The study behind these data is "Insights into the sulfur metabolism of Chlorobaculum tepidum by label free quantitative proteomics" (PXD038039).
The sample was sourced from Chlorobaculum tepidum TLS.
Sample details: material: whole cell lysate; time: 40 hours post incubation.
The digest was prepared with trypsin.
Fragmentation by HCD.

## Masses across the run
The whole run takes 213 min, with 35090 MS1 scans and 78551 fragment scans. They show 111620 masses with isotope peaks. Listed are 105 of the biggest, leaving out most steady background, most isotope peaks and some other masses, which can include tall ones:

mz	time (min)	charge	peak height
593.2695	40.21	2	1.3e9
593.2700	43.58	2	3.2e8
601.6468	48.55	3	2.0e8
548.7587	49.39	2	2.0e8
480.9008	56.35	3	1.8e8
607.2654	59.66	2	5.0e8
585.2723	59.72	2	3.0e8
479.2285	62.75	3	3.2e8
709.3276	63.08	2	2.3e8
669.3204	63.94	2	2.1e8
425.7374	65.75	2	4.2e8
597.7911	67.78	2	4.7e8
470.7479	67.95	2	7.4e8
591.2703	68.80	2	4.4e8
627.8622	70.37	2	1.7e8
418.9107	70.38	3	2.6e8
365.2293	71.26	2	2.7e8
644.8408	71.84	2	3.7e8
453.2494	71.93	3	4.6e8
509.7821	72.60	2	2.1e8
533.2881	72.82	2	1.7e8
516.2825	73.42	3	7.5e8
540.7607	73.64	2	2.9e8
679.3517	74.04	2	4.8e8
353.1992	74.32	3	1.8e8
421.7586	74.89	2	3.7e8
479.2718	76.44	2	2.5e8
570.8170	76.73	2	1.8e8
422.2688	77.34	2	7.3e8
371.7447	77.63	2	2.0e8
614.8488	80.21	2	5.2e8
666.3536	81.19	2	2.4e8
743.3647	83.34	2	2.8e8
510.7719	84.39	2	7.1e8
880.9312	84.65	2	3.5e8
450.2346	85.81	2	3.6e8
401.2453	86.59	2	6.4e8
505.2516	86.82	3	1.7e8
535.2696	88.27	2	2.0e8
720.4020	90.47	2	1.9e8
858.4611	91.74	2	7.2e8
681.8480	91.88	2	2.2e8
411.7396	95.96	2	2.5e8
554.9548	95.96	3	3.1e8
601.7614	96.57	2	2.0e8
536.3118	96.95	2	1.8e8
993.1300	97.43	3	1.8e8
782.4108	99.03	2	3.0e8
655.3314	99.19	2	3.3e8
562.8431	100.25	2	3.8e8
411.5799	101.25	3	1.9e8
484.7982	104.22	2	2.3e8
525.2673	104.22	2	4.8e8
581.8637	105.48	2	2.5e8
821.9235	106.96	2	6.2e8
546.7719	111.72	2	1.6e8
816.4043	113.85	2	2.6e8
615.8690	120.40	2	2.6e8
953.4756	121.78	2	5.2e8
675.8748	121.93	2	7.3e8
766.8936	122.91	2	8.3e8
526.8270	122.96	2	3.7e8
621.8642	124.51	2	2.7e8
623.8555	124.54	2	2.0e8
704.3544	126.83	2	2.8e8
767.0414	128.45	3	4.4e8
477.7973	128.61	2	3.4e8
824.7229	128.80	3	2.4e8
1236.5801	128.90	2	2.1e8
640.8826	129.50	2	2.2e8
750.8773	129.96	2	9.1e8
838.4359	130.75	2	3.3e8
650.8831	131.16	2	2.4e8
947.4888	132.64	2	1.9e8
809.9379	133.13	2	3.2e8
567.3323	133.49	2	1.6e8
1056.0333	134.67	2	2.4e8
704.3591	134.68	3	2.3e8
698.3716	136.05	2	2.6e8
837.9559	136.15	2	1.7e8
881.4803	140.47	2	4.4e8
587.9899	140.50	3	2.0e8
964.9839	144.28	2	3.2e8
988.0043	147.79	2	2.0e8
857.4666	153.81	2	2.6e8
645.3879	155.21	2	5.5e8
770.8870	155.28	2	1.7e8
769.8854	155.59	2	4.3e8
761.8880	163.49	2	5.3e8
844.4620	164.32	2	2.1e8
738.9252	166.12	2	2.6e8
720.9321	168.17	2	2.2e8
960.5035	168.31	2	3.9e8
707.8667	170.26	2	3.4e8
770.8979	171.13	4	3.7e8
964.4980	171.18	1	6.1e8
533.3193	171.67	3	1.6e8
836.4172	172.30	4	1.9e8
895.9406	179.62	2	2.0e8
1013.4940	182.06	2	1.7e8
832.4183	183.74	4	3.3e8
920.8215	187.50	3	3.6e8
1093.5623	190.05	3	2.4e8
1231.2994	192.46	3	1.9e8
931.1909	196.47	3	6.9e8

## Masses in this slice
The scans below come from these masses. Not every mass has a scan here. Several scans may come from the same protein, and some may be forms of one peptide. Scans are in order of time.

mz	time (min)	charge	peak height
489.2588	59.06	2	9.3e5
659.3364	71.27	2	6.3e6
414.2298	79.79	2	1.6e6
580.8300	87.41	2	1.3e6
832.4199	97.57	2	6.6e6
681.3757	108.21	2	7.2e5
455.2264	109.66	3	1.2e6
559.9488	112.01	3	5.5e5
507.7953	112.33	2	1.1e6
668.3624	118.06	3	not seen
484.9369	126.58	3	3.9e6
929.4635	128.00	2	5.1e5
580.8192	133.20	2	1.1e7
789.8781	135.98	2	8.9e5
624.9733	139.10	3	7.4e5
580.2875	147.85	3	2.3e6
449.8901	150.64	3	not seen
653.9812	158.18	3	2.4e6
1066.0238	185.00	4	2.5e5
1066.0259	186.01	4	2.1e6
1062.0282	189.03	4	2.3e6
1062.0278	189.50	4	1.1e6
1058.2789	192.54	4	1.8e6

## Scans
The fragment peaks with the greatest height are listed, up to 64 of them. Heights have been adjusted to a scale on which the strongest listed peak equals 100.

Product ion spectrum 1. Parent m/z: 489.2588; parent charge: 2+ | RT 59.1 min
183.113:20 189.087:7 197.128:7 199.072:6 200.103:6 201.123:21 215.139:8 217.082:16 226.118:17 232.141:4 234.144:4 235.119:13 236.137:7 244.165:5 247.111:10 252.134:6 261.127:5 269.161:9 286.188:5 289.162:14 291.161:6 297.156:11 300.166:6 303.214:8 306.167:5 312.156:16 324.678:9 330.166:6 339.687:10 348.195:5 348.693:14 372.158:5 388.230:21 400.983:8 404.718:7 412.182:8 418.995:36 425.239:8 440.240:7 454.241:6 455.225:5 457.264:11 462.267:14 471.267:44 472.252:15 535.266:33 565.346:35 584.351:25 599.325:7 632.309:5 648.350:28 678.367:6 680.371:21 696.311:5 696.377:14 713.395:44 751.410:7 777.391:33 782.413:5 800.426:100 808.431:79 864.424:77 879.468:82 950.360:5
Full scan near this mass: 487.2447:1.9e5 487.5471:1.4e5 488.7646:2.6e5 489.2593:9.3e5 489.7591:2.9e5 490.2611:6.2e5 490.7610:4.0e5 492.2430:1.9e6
Peak labels: 289.16 (y2); 388.23 (y3); 535.27 (y4); 648.35 (y5); 324.68 (y5++); 777.39 (y6); 864.42 (y7); 201.12 (b2); 330.17 (b3); 471.27 (y4-CH4SO); 584.35 (y5-CH4SO); 713.40 (y6-CH4SO); 800.43 (y7-CH4SO); 183.11 (b2-H2O); 312.16 (b3-H2O); 425.24 (b4-H2O)
Assignment: ISEIM(ox)VNR
Estimated confidence: 99%
Source protein: GTP pyrophosphokinase (relA, Q8KC80)

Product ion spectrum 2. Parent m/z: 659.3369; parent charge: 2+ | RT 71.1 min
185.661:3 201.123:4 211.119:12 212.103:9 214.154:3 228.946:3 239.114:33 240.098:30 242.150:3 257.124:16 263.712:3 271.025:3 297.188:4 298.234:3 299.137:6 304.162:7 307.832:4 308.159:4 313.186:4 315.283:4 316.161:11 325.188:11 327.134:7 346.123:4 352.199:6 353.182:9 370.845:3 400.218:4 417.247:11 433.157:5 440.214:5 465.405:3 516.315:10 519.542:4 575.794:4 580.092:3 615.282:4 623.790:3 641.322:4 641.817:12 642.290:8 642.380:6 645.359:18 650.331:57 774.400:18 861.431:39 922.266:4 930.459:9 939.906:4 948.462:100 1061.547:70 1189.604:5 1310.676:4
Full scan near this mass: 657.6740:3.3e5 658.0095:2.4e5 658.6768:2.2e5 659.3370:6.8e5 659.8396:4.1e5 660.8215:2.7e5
Peak labels: 304.16 (y2); 417.25 (y3); 516.32 (y4); 645.36 (y5); 774.40 (y6); 861.43 (y7); 948.46 (y8); 1061.55 (y9); 1189.60 (y10); 257.12 (b2); 400.22 (y3-NH3); 930.46 (y8-H2O); 239.11 (b2-H2O); 240.10 (b2-NH3); 352.20 (b3-H2O); 353.18 (b3-NH3); 440.21 (b4-NH3); 650.33 (parent-H2O++); 201.12 (IS internal); 214.15 (QI-CO internal); 242.15 (QI internal); 346.12 (SEE internal); 433.16 (SSEE internal)
Assignment: QQISSEEVLER
Estimated confidence: 99%
Source protein: GTP pyrophosphokinase (relA, Q8KC80)

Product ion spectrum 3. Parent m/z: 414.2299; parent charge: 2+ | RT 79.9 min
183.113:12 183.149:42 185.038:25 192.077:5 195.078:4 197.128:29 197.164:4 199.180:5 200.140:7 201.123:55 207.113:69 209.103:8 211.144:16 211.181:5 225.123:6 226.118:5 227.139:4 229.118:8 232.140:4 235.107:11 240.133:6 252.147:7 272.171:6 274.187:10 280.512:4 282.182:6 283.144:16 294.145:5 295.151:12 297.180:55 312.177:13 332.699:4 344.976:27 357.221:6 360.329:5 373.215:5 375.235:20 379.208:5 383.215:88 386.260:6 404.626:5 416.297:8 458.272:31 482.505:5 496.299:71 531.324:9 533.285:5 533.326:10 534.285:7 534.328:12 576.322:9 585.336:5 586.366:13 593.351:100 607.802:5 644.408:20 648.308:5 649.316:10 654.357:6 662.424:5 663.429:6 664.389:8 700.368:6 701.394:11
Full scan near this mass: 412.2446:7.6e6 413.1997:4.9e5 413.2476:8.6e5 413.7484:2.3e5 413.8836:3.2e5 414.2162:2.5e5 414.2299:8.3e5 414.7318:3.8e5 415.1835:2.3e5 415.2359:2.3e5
Peak labels: 312.18 (y2); 383.22 (y3); 496.30 (y4); 593.35 (y5); 297.18 (y5++); 664.39 (y6); 332.70 (y6++); 235.11 (b2); 295.15 (y2-NH3); 576.32 (y5-NH3); 207.11 (a2); 183.15 (PL-CO internal); 209.10 (AH internal); 211.14 (PL internal); 282.18 (APL internal)
Assignment: YAPLAHR
Estimated confidence: 98%
Source protein: GTP pyrophosphokinase (relA, Q8KC80)

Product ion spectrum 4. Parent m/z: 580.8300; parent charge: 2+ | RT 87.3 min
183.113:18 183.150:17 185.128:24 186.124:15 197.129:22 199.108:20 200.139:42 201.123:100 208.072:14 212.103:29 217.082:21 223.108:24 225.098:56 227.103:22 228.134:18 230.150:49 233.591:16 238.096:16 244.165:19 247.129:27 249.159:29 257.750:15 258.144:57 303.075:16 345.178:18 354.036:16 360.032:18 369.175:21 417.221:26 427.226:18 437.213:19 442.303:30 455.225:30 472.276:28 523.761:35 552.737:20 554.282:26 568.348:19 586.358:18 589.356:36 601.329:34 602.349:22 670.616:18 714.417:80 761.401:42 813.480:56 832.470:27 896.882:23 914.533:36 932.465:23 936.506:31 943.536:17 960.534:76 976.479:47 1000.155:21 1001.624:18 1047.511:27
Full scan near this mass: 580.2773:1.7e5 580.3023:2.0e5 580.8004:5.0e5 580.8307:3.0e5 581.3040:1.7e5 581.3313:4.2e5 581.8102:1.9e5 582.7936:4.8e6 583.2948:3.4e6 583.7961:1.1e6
Peak labels: 247.13 (y2); 589.36 (y5); 832.47 (y8); 960.53 (y10); 201.12 (b2); 258.14 (b3); 914.53 (b10); 183.11 (b2-H2O); 455.23 (b6-H2O); 230.15 (a3); 228.13 (VGA internal); 345.18 (GSVT internal); 442.30 (VTKI internal)
Assignment: TVGAGSVTKIVE
Estimated confidence: 90%
Source protein: Elongation factor Tu (tuf, Q8KAH0)

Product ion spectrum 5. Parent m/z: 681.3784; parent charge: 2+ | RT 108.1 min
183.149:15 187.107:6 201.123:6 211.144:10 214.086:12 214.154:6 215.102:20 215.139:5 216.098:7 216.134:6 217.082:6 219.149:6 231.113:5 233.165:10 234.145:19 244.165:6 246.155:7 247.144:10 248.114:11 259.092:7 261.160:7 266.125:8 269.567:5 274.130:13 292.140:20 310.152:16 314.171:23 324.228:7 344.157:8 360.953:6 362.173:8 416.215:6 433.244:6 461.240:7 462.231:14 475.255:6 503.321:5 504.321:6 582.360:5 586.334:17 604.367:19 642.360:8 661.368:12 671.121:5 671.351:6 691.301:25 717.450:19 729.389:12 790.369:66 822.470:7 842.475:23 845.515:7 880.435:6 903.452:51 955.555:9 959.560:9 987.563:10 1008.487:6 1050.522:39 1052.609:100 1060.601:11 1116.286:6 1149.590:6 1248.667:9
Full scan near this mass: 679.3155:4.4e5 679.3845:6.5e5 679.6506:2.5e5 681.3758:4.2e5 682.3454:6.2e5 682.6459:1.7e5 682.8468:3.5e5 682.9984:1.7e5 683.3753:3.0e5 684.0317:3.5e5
Peak labels: 234.15 (y2); 503.32 (y5); 604.37 (y6); 717.45 (y7); 845.52 (y8); 959.56 (y9); 1060.60 (y10); 1248.67 (y12); 216.13 (y2-H2O)
Assignment: IGMTNQITGVISK
Estimated confidence: 90%
Source protein: GTP pyrophosphokinase (relA, Q8KC80)
Likely co-fragmented peptide: VDVFIVNDSEAR/2 at m/z 682.35, with 215.10 (b2); 246.16 (y2); 314.17 (b3); 461.24 (b4); 462.23 (y4); 691.30 (y6); 790.37 (y7); 903.45 (y8); 1050.52 (y9); 1149.59 (y10)

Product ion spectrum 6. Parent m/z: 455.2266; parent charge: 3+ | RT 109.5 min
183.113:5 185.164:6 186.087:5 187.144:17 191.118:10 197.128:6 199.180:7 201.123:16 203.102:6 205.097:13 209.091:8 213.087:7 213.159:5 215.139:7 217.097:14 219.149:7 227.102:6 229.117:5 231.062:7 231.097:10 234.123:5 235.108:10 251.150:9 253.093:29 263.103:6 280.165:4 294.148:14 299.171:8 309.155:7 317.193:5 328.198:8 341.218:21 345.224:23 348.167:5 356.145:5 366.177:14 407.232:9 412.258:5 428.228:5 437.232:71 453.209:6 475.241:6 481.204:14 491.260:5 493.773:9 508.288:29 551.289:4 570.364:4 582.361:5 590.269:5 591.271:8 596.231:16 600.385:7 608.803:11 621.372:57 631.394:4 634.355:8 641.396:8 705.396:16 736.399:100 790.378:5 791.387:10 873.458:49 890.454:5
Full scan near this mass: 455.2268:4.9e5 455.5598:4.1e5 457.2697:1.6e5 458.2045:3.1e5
Peak labels: 345.22 (y3); 508.29 (y4); 621.37 (y5); 736.40 (y6); 873.46 (y7); 437.23 (y7++); 493.77 (y8++); 551.29 (y9++); 608.80 (y10++); 263.10 (b2); 328.20 (y3-NH3); 491.26 (y4-NH3); 428.23 (y7-H2O++); 235.11 (a2); 201.12 (DI-CO internal); 229.12 (DI internal); 231.06 (DD internal); 251.15 (IH internal); 253.09 (HD internal); 366.18 (DIH internal); 481.20 (DDIH internal)
Assignment: FDDIHDLYGIR
Estimated confidence: 99%
Source protein: GTP pyrophosphokinase (relA, Q8KC80)

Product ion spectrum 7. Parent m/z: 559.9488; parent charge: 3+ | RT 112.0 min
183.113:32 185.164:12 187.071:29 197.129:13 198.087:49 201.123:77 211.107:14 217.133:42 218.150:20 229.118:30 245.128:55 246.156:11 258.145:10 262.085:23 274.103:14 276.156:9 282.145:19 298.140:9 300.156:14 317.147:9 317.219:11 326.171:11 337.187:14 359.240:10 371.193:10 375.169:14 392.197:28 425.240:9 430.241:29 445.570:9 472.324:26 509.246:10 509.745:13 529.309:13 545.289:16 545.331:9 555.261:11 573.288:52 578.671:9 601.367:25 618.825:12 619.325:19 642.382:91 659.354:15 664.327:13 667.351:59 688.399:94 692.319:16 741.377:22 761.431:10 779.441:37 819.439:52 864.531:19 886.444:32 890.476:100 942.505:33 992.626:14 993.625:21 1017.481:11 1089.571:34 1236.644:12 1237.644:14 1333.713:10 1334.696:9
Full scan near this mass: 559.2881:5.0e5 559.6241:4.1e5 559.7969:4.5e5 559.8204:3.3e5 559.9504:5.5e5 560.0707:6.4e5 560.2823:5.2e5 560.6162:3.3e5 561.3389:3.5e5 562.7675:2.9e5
Peak labels: 218.15 (y2); 317.22 (y3); 545.33 (y5); 642.38 (y6); 779.44 (y7); 942.51 (y8); 1089.57 (y9); 545.29 (y9++); 1236.64 (y10); 618.83 (y10++); 667.35 (y11++); 201.12 (y2-NH3); 761.43 (y7-H2O); 198.09 (b3-H2O); 274.10 (SGE internal); 326.17 (PVE internal); 392.20 (PFF internal); 425.24 (PVEV internal); 555.26 (PFFY internal); 692.32 (PFFYH internal); 619.33 (y10++ isotope); 1237.64 (y10 isotope)
Assignment: ASGEPFFYHPVEVAK
Estimated confidence: 99%
Source protein: GTP pyrophosphokinase (relA, Q8KC80)
Likely co-fragmented peptide: EVAMSELLAR/2 at m/z 559.80, with 229.12 (b2); 246.16 (y2); 300.16 (b3); 359.24 (y3); 472.32 (y4); 601.37 (y5); 688.40 (y6); 819.44 (y7); 890.48 (y8)

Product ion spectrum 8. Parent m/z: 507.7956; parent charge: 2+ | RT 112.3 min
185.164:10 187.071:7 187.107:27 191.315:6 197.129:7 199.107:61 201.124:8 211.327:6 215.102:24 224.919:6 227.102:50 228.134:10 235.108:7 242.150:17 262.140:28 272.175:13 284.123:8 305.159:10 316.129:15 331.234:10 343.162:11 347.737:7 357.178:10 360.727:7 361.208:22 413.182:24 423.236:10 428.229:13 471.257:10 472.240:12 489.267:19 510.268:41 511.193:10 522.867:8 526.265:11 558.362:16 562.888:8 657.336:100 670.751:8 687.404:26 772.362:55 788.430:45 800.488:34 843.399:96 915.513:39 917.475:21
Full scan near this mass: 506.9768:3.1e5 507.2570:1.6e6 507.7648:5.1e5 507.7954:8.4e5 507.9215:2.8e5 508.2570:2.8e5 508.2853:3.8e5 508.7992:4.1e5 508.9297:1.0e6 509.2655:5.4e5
Peak labels: 331.23 (y3); 558.36 (y5); 687.40 (y6); 800.49 (y7); 915.51 (y8); 215.10 (b2); 187.11 (a2)
Assignment: VDLENLALK
Estimated confidence: 99%
Source protein: GTP pyrophosphokinase (relA, Q8KC80)
Likely co-fragmented peptide: GLADFSTFR/2 at m/z 507.26, with 242.15 (b3); 357.18 (b4); 423.24 (y3); 510.27 (y4); 657.34 (y5); 772.36 (y6); 843.40 (y7)

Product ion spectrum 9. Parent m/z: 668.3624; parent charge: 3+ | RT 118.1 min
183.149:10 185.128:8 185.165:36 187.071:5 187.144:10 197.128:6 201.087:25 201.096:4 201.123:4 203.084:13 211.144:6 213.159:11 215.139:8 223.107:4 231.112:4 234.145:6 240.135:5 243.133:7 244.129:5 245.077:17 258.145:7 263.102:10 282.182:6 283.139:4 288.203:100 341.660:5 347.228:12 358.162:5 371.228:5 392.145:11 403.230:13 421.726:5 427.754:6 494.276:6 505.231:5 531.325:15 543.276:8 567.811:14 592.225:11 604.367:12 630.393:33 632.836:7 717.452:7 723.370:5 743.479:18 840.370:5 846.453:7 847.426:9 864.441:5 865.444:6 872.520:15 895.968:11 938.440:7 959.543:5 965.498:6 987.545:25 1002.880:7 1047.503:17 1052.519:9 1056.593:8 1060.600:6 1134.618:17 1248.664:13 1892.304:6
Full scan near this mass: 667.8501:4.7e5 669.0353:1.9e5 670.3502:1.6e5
Compared with scan 5, the neutral mass is about 641.32 Da heavier. Recurring here: scan 5's y2, y6, y7, y9, y10 and y12.
Peak labels: 234.15 (y2); 347.23 (y3); 604.37 (y6); 717.45 (y7); 959.54 (y9); 1060.60 (y10); 1248.66 (y12); 895.97 (y17++); 213.16 (b2); 215.14 (y4-NH3++); 185.17 (a2)
Assignment: IVGEDKIGMTNQITGVISK
Estimated confidence: 90%
Source protein: GTP pyrophosphokinase (relA, Q8KC80)
Likely co-fragmented peptide: AEFDEIVKDIR/2 at m/z 667.85, with 201.09 (b2); 288.20 (y2); 403.23 (y3); 531.33 (y4); 592.23 (b5); 630.39 (y5); 743.48 (y6); 872.52 (y7); 987.55 (y8); 1047.50 (b9); 1134.62 (y9)

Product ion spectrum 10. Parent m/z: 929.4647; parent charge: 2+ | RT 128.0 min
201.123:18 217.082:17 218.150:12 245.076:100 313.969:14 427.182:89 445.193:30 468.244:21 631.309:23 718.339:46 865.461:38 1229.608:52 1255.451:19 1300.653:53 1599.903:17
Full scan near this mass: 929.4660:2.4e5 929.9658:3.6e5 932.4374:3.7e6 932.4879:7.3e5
Peak labels: 218.15 (y2); 468.24 (y4); 631.31 (y5); 718.34 (y6); 1229.61 (y11); 1300.65 (y12); 245.08 (b2); 445.19 (b4); 201.12 (y2-NH3); 427.18 (b4-H2O); 217.08 (a2)
Assignment: DEVTIAGLNNISYSYAK
Estimated confidence: 99%
Source protein: GTP pyrophosphokinase (relA, Q8KC80)

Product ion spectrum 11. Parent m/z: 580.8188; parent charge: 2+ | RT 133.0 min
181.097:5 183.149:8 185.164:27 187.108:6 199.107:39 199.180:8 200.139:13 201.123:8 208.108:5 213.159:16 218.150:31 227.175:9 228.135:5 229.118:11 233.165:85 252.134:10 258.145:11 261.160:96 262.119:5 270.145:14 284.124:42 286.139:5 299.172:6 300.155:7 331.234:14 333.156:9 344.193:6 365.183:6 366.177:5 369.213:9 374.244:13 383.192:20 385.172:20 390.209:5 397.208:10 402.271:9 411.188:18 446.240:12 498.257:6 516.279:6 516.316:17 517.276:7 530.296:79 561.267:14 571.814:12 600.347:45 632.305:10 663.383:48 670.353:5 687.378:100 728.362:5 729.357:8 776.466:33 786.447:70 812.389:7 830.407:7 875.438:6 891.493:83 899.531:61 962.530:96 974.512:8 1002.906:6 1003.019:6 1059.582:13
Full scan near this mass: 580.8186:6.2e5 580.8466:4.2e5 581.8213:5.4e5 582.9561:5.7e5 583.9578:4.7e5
Peak labels: 218.15 (y2); 331.23 (y3); 402.27 (y4); 516.32 (y5); 663.38 (y6); 776.47 (y7); 891.49 (y8); 962.53 (y9); 1059.58 (y10); 530.30 (y10++); 199.11 (b2); 270.15 (b3); 385.17 (b4); 498.26 (b5); 830.41 (b8); 200.14 (y2-H2O); 201.12 (y2-NH3); 181.10 (b2-H2O); 252.13 (b3-H2O); 812.39 (b8-H2O); 571.81 (parent-H2O++); 284.12 (PAD internal); 299.17 (NAL internal); 300.16 (ADL internal); 333.16 (FNA internal); 397.21 (PADL internal); 446.24 (LFNA internal)
Assignment: TPADLFNALAK
Estimated confidence: 99%
Source protein: GTP pyrophosphokinase (relA, Q8KC80)
Likely co-fragmented peptide: FLLVSPINTR/2 at m/z 580.34, with 261.16 (b2); 374.24 (b3); 390.21 (y3); 600.35 (y5); 687.38 (y6); 786.45 (y7); 899.53 (y8)

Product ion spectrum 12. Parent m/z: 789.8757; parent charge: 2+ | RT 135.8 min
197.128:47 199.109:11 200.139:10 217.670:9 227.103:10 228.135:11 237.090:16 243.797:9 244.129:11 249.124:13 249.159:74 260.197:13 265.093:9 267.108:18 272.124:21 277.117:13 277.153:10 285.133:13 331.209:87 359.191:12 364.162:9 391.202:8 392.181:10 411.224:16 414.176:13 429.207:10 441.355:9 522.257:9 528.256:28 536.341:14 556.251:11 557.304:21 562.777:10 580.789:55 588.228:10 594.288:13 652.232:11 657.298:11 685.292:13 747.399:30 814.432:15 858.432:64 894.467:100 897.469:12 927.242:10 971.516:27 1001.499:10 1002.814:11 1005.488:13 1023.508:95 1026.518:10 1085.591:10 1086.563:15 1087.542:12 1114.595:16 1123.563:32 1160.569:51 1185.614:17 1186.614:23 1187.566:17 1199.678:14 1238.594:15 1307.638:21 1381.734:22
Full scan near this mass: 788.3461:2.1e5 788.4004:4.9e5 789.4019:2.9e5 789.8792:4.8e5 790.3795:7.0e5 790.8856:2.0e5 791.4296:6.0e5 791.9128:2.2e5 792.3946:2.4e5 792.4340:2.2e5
Peak labels: 260.20 (y2); 536.34 (y4); 814.43 (y6); 1187.57 (y9); 594.29 (y9++); 277.15 (b2); 392.18 (b3); 897.47 (y7-CH4SO); 1026.52 (y8-CH4SO); 1123.56 (y9-CH4SO); 1238.59 (y10-CH4SO); 249.16 (a2)
Assignment: YIDPEM(ox)YDYLLK
Estimated confidence: 90%
Source protein: GTP pyrophosphokinase (relA, Q8KC80)

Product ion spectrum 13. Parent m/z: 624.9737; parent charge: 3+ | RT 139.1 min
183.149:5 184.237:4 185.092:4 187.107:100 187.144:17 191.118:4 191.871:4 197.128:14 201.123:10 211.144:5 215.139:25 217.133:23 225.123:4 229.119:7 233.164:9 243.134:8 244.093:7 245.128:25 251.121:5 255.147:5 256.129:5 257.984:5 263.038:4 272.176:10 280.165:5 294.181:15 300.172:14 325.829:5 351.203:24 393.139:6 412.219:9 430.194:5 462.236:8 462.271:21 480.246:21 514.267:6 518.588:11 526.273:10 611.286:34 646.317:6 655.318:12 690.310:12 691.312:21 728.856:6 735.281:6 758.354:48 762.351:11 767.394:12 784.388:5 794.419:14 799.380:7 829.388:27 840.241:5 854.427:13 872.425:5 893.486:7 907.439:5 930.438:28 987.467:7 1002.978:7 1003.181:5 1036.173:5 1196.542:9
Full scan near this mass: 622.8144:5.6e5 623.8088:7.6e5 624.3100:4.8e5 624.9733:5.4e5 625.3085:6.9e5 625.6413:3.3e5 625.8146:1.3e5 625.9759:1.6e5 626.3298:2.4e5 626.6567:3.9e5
Peak labels: 294.18 (y2); 351.20 (y3); 480.25 (y4); 611.29 (y5); 758.35 (y6); 829.39 (y7); 930.44 (y8); 243.13 (b2); 300.17 (b5++); 462.24 (y4-H2O); 225.12 (b2-H2O); 767.39 (b7-H2O); 854.43 (b8-H2O); 215.14 (a2); 430.19 (KDAD internal)
Assignment: ELIKDADSATAFMEGFK
Estimated confidence: 99%
Source protein: GTP pyrophosphokinase (relA, Q8KC80)

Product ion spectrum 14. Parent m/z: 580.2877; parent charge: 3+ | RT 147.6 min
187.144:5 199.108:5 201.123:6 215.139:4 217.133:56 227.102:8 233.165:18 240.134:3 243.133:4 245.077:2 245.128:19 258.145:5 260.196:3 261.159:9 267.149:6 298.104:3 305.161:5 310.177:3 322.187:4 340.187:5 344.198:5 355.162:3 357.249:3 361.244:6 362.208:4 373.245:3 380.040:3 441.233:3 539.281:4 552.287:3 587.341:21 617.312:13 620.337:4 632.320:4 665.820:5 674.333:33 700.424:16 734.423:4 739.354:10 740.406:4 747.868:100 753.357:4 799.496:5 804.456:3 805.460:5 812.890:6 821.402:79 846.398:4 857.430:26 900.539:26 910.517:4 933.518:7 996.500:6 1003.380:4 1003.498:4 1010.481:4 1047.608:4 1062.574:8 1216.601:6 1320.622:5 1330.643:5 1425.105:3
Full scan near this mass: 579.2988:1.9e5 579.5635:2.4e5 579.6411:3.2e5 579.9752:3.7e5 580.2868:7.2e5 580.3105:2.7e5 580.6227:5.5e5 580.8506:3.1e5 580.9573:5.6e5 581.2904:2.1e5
Peak labels: 322.19 (y2); 632.32 (y4); 857.43 (y6); 617.31 (y9++); 674.33 (y10++); 747.87 (y11++); 821.40 (y12++); 245.13 (b2); 305.16 (y2-NH3); 996.50 (y7-NH3); 1216.60 (y9-NH3); 1330.64 (y10-NH3); 665.82 (y10-NH3++); 739.35 (y11-NH3++); 812.89 (y12-NH3++); 217.13 (a2)
Assignment: PFFNGYRPQFYFR
Estimated confidence: 99%
Source protein: Elongation factor Tu (tuf, Q8KAH0)

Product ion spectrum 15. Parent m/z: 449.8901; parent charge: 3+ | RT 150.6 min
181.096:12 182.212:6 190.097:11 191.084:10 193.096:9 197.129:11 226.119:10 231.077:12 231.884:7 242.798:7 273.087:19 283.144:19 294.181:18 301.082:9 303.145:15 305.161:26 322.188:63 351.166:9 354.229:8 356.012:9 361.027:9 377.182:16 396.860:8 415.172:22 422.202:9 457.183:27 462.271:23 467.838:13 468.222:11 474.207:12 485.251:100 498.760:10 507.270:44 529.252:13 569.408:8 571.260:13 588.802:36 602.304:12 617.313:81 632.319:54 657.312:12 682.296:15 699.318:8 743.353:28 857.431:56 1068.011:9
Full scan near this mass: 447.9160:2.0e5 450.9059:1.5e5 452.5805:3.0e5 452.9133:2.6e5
Against scan 14, the neutral mass is about 391.19 Da lighter. The peaks in common include scan 14's y2, y4, y6 and y9++.
Peak labels: 322.19 (y2); 485.25 (y3); 632.32 (y4); 857.43 (y6); 507.27 (y7++); 588.80 (y8++); 617.31 (y9++); 305.16 (y2-NH3); 468.22 (y3-NH3); 743.35 (y5-NH3); 498.76 (y7-NH3++); 474.21 (b4-NH3); 571.26 (b5-NH3); 699.32 (b6-NH3); 226.12 (PQ internal)
Assignment: NGYRPQFYFR
Estimated confidence: 99%
Source protein: Elongation factor Tu (tuf, Q8KAH0)

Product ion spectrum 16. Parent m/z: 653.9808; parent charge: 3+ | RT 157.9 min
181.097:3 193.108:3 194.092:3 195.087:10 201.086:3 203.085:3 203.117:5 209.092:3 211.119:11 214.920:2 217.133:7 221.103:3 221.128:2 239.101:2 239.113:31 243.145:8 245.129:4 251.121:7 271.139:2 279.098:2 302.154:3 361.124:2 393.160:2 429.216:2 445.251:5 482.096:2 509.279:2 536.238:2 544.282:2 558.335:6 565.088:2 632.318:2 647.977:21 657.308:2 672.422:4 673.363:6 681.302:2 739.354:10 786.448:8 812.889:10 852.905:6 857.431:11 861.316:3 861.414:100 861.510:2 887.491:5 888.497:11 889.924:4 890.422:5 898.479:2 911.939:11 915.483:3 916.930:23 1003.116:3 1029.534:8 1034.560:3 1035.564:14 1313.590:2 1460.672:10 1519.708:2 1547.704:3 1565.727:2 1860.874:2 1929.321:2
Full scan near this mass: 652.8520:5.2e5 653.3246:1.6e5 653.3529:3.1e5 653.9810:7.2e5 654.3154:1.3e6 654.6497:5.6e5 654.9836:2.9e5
Peak labels: 632.32 (y4); 857.43 (y6); 429.22 (y6++); 739.35 (y11++); 812.89 (y12++); 861.41 (y13++); 911.94 (y14++); 239.11 (b2); 657.31 (y10-NH3++); 1460.67 (y11-NH3); 852.91 (y13-NH3++); 221.10 (b2-H2O); 211.12 (a2); 647.98 (parent-H2O+++); 217.13 (PF-CO internal); 245.13 (PF internal)
Assignment: HTPFFN(-nh3)GYRPQFYFR
Estimated confidence: 35%
Source protein: Elongation factor Tu (tuf, Q8KAH0), if the peptide is right

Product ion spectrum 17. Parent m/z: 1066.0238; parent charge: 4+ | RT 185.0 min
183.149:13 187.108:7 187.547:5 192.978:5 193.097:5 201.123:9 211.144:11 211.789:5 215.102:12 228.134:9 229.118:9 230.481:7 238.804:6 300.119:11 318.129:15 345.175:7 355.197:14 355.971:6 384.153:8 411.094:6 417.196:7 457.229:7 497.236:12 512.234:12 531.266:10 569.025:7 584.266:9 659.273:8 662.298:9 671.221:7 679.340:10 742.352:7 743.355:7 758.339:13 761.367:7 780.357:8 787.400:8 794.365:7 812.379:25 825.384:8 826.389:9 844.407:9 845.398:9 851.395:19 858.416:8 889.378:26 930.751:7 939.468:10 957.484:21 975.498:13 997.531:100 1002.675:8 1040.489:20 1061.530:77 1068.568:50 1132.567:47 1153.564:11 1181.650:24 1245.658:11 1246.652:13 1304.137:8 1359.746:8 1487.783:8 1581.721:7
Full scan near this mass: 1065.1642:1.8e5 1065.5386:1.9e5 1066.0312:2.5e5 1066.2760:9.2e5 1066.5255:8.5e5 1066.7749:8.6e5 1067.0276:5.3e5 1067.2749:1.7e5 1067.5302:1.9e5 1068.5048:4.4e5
Peak labels: 780.36 (y6); 851.40 (y7); 1061.53 (y9); 531.27 (y9++); 1132.57 (y10); 1245.66 (y11); 1487.78 (y13); 318.13 (b3); 417.20 (b4); 662.30 (b7); 761.37 (b8); 975.50 (b10); 997.53 (y9-CH4SO); 1068.57 (y10-CH4SO); 1181.65 (y11-CH4SO); 300.12 (b3-H2O); 743.36 (b8-H2O); 844.41 (b9-H2O); 957.48 (b10-H2O); 345.18 (VTGS internal); 384.15 (PGDN internal); 457.23 (IDVE internal); 497.24 (PGDNL internal); 512.23 (PEGVE internal); 584.27 (PGDNLS internal); 659.27 (PEGVEM(ox) internal); 1246.65 (y11 isotope)
Assignment: TTDVTGSVTLPEGVEM(ox)VMPGDNLSIDVELIAPIAM(ox)EESLR
Estimated confidence: 45%
Close rivals: TTDVTGSVTLPEGVEMVM(ox)PGDNLSIDVELIAPIAM(ox)EESLR (40%)
The peaks do not settle the modification site.
Source protein: Elongation factor Tu (tuf, Q8KAH0)

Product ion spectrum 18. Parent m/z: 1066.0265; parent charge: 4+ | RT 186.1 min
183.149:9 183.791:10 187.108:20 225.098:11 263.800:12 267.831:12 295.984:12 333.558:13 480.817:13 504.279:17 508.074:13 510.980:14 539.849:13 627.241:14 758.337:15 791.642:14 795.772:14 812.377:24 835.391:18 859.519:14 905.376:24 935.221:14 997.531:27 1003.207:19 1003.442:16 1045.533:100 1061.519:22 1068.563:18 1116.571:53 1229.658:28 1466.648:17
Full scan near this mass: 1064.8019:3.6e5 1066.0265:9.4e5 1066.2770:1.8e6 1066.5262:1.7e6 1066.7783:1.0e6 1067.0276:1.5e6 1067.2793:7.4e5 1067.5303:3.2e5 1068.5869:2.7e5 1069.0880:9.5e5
Peak labels: 504.28 (y4); 835.39 (y7); 1045.53 (y9); 1116.57 (y10); 1229.66 (y11); 1061.52 (parent-H2O++++)
Assignment: TTDVTGSVTLPEGVEM(ox)VM(ox)PGDNLSIDVELIAPIAMEESLR
Estimated confidence: 60%
Source protein: Elongation factor Tu (tuf, Q8KAH0), if the peptide is right

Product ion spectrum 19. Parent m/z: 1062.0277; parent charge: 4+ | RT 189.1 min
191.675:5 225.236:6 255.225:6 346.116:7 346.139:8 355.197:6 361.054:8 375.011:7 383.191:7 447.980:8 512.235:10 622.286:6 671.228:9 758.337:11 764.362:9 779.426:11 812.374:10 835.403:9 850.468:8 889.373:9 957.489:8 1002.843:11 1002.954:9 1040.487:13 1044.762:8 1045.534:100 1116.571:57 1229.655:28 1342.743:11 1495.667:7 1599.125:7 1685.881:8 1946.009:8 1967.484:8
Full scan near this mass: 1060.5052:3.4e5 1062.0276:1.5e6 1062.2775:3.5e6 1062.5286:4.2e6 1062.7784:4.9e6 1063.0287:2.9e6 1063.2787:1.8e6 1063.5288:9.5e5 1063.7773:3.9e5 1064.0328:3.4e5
Peak labels: 764.36 (y6); 835.40 (y7); 1045.53 (y9); 1116.57 (y10); 1229.66 (y11); 1342.74 (y12); 1685.88 (y15); 957.49 (b10-H2O); 383.19 (PEGV internal); 512.24 (PEGVE internal)
Assignment: TTDVTGSVTLPEGVEM(ox)VMPGDNLSIDVELIAPIAMEESLR
Estimated confidence: 30%
Close rivals: TTDVTGSVTLPEGVEMVM(ox)PGDNLSIDVELIAPIAMEESLR (30%)
The peaks do not settle the modification site.
Source protein: Elongation factor Tu (tuf, Q8KAH0), if the peptide is right

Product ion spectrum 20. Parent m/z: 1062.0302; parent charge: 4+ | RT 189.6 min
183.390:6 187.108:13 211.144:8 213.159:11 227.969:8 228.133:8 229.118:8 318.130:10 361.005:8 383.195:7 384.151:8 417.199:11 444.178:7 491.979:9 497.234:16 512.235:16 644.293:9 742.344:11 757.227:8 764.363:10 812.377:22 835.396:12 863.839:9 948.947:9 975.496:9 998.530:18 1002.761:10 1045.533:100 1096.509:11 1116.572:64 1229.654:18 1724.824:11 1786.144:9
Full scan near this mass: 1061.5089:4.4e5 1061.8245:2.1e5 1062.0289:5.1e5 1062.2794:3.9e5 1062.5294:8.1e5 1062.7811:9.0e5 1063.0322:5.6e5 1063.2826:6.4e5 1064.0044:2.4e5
Peak labels: 764.36 (y6); 835.40 (y7); 1045.53 (y9); 1116.57 (y10); 1229.65 (y11); 318.13 (b3); 417.20 (b4); 975.50 (b10); 644.29 (b7-H2O); 187.11 (SV internal); 211.14 (LP internal); 228.13 (NL internal); 229.12 (VE internal); 383.20 (PEGV internal); 384.15 (PGDN internal); 497.23 (PGDNL internal); 512.24 (PEGVE internal)
Assignment: TTDVTGSVTLPEGVEM(ox)VMPGDNLSIDVELIAPIAMEESLR
Estimated confidence: 30%
Close rivals: TTDVTGSVTLPEGVEMVM(ox)PGDNLSIDVELIAPIAMEESLR (30%)
The peaks do not settle the modification site.
Source protein: Elongation factor Tu (tuf, Q8KAH0), if the peptide is right

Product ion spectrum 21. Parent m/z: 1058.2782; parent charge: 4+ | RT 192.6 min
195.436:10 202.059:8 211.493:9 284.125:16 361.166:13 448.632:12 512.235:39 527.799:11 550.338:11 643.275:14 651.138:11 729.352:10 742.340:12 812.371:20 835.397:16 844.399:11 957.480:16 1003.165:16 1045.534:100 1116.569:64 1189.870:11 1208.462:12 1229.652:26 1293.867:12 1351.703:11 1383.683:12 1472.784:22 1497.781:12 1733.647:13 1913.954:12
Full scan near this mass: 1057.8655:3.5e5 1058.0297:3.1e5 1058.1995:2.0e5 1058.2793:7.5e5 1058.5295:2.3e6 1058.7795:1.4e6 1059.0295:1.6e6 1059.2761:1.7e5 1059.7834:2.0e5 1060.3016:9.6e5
Peak labels: 835.40 (y7); 1045.53 (y9); 1116.57 (y10); 1229.65 (y11); 844.40 (b9-H2O); 957.48 (b10-H2O); 284.13 (PEG internal); 512.24 (PEGVE internal); 643.28 (PEGVEM internal)
Assignment: TTDVTGSVTLPEGVEMVMPGDNLSIDVELIAPIAMEESLR picked at isotope +1
Estimated confidence: 55%
Source protein: Elongation factor Tu (tuf, Q8KAH0), if the peptide is right

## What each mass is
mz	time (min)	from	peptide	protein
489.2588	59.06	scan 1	ISEIM(ox)VNR	relA
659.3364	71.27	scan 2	QQISSEEVLER	relA
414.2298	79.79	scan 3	YAPLAHR	relA
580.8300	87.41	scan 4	TVGAGSVTKIVE	tuf
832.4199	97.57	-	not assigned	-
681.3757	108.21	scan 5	IGMTNQITGVISK	relA
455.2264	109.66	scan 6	FDDIHDLYGIR	relA
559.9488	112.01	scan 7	ASGEPFFYHPVEVAK	relA
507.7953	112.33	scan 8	VDLENLALK	relA
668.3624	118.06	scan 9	IVGEDKIGMTNQITGVISK	relA
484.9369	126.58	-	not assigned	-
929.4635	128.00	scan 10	DEVTIAGLNNISYSYAK	relA
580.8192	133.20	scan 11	TPADLFNALAK	relA
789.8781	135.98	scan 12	YIDPEM(ox)YDYLLK	relA
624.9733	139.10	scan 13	ELIKDADSATAFMEGFK	relA
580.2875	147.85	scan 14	PFFNGYRPQFYFR	tuf
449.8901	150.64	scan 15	NGYRPQFYFR	tuf
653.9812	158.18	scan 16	HTPFFN(-nh3)GYRPQFYFR (only a guess)	tuf, if the peptide is right
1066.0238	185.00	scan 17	TTDVTGSVTLPEGVEM(ox)VMPGDNLSIDVELIAPIAM(ox)EESLR (site uncertain)	tuf
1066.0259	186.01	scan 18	TTDVTGSVTLPEGVEM(ox)VM(ox)PGDNLSIDVELIAPIAMEESLR (uncertain)	tuf, if the peptide is right
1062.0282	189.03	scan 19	TTDVTGSVTLPEGVEM(ox)VMPGDNLSIDVELIAPIAMEESLR (only a guess)	tuf, if the peptide is right
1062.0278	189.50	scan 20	TTDVTGSVTLPEGVEM(ox)VMPGDNLSIDVELIAPIAMEESLR (only a guess)	tuf, if the peptide is right
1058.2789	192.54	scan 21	TTDVTGSVTLPEGVEMVMPGDNLSIDVELIAPIAMEESLR picked at isotope +1 (uncertain)	tuf, if the peptide is right

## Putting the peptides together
- Scans 1, 2, 3, 5, 6, 7, 8, 9, 10, 11, 12 and 13: 12 peptides of GTP pyrophosphokinase (relA, Q8KC80). These scans cover residues 49-63, 113-120, 175-181, 189-209, 263-273, 372-388, 524-545, 585-601 and 661-679 of its 731 residues.
- Scans 4, 14, 15 and 17: 4 peptides of Elongation factor Tu (tuf, Q8KAH0). These scans cover residues 321-373 and 382-393 of its 393 residues. Scans 16, 18, 19, 20 and 21 may belong here too.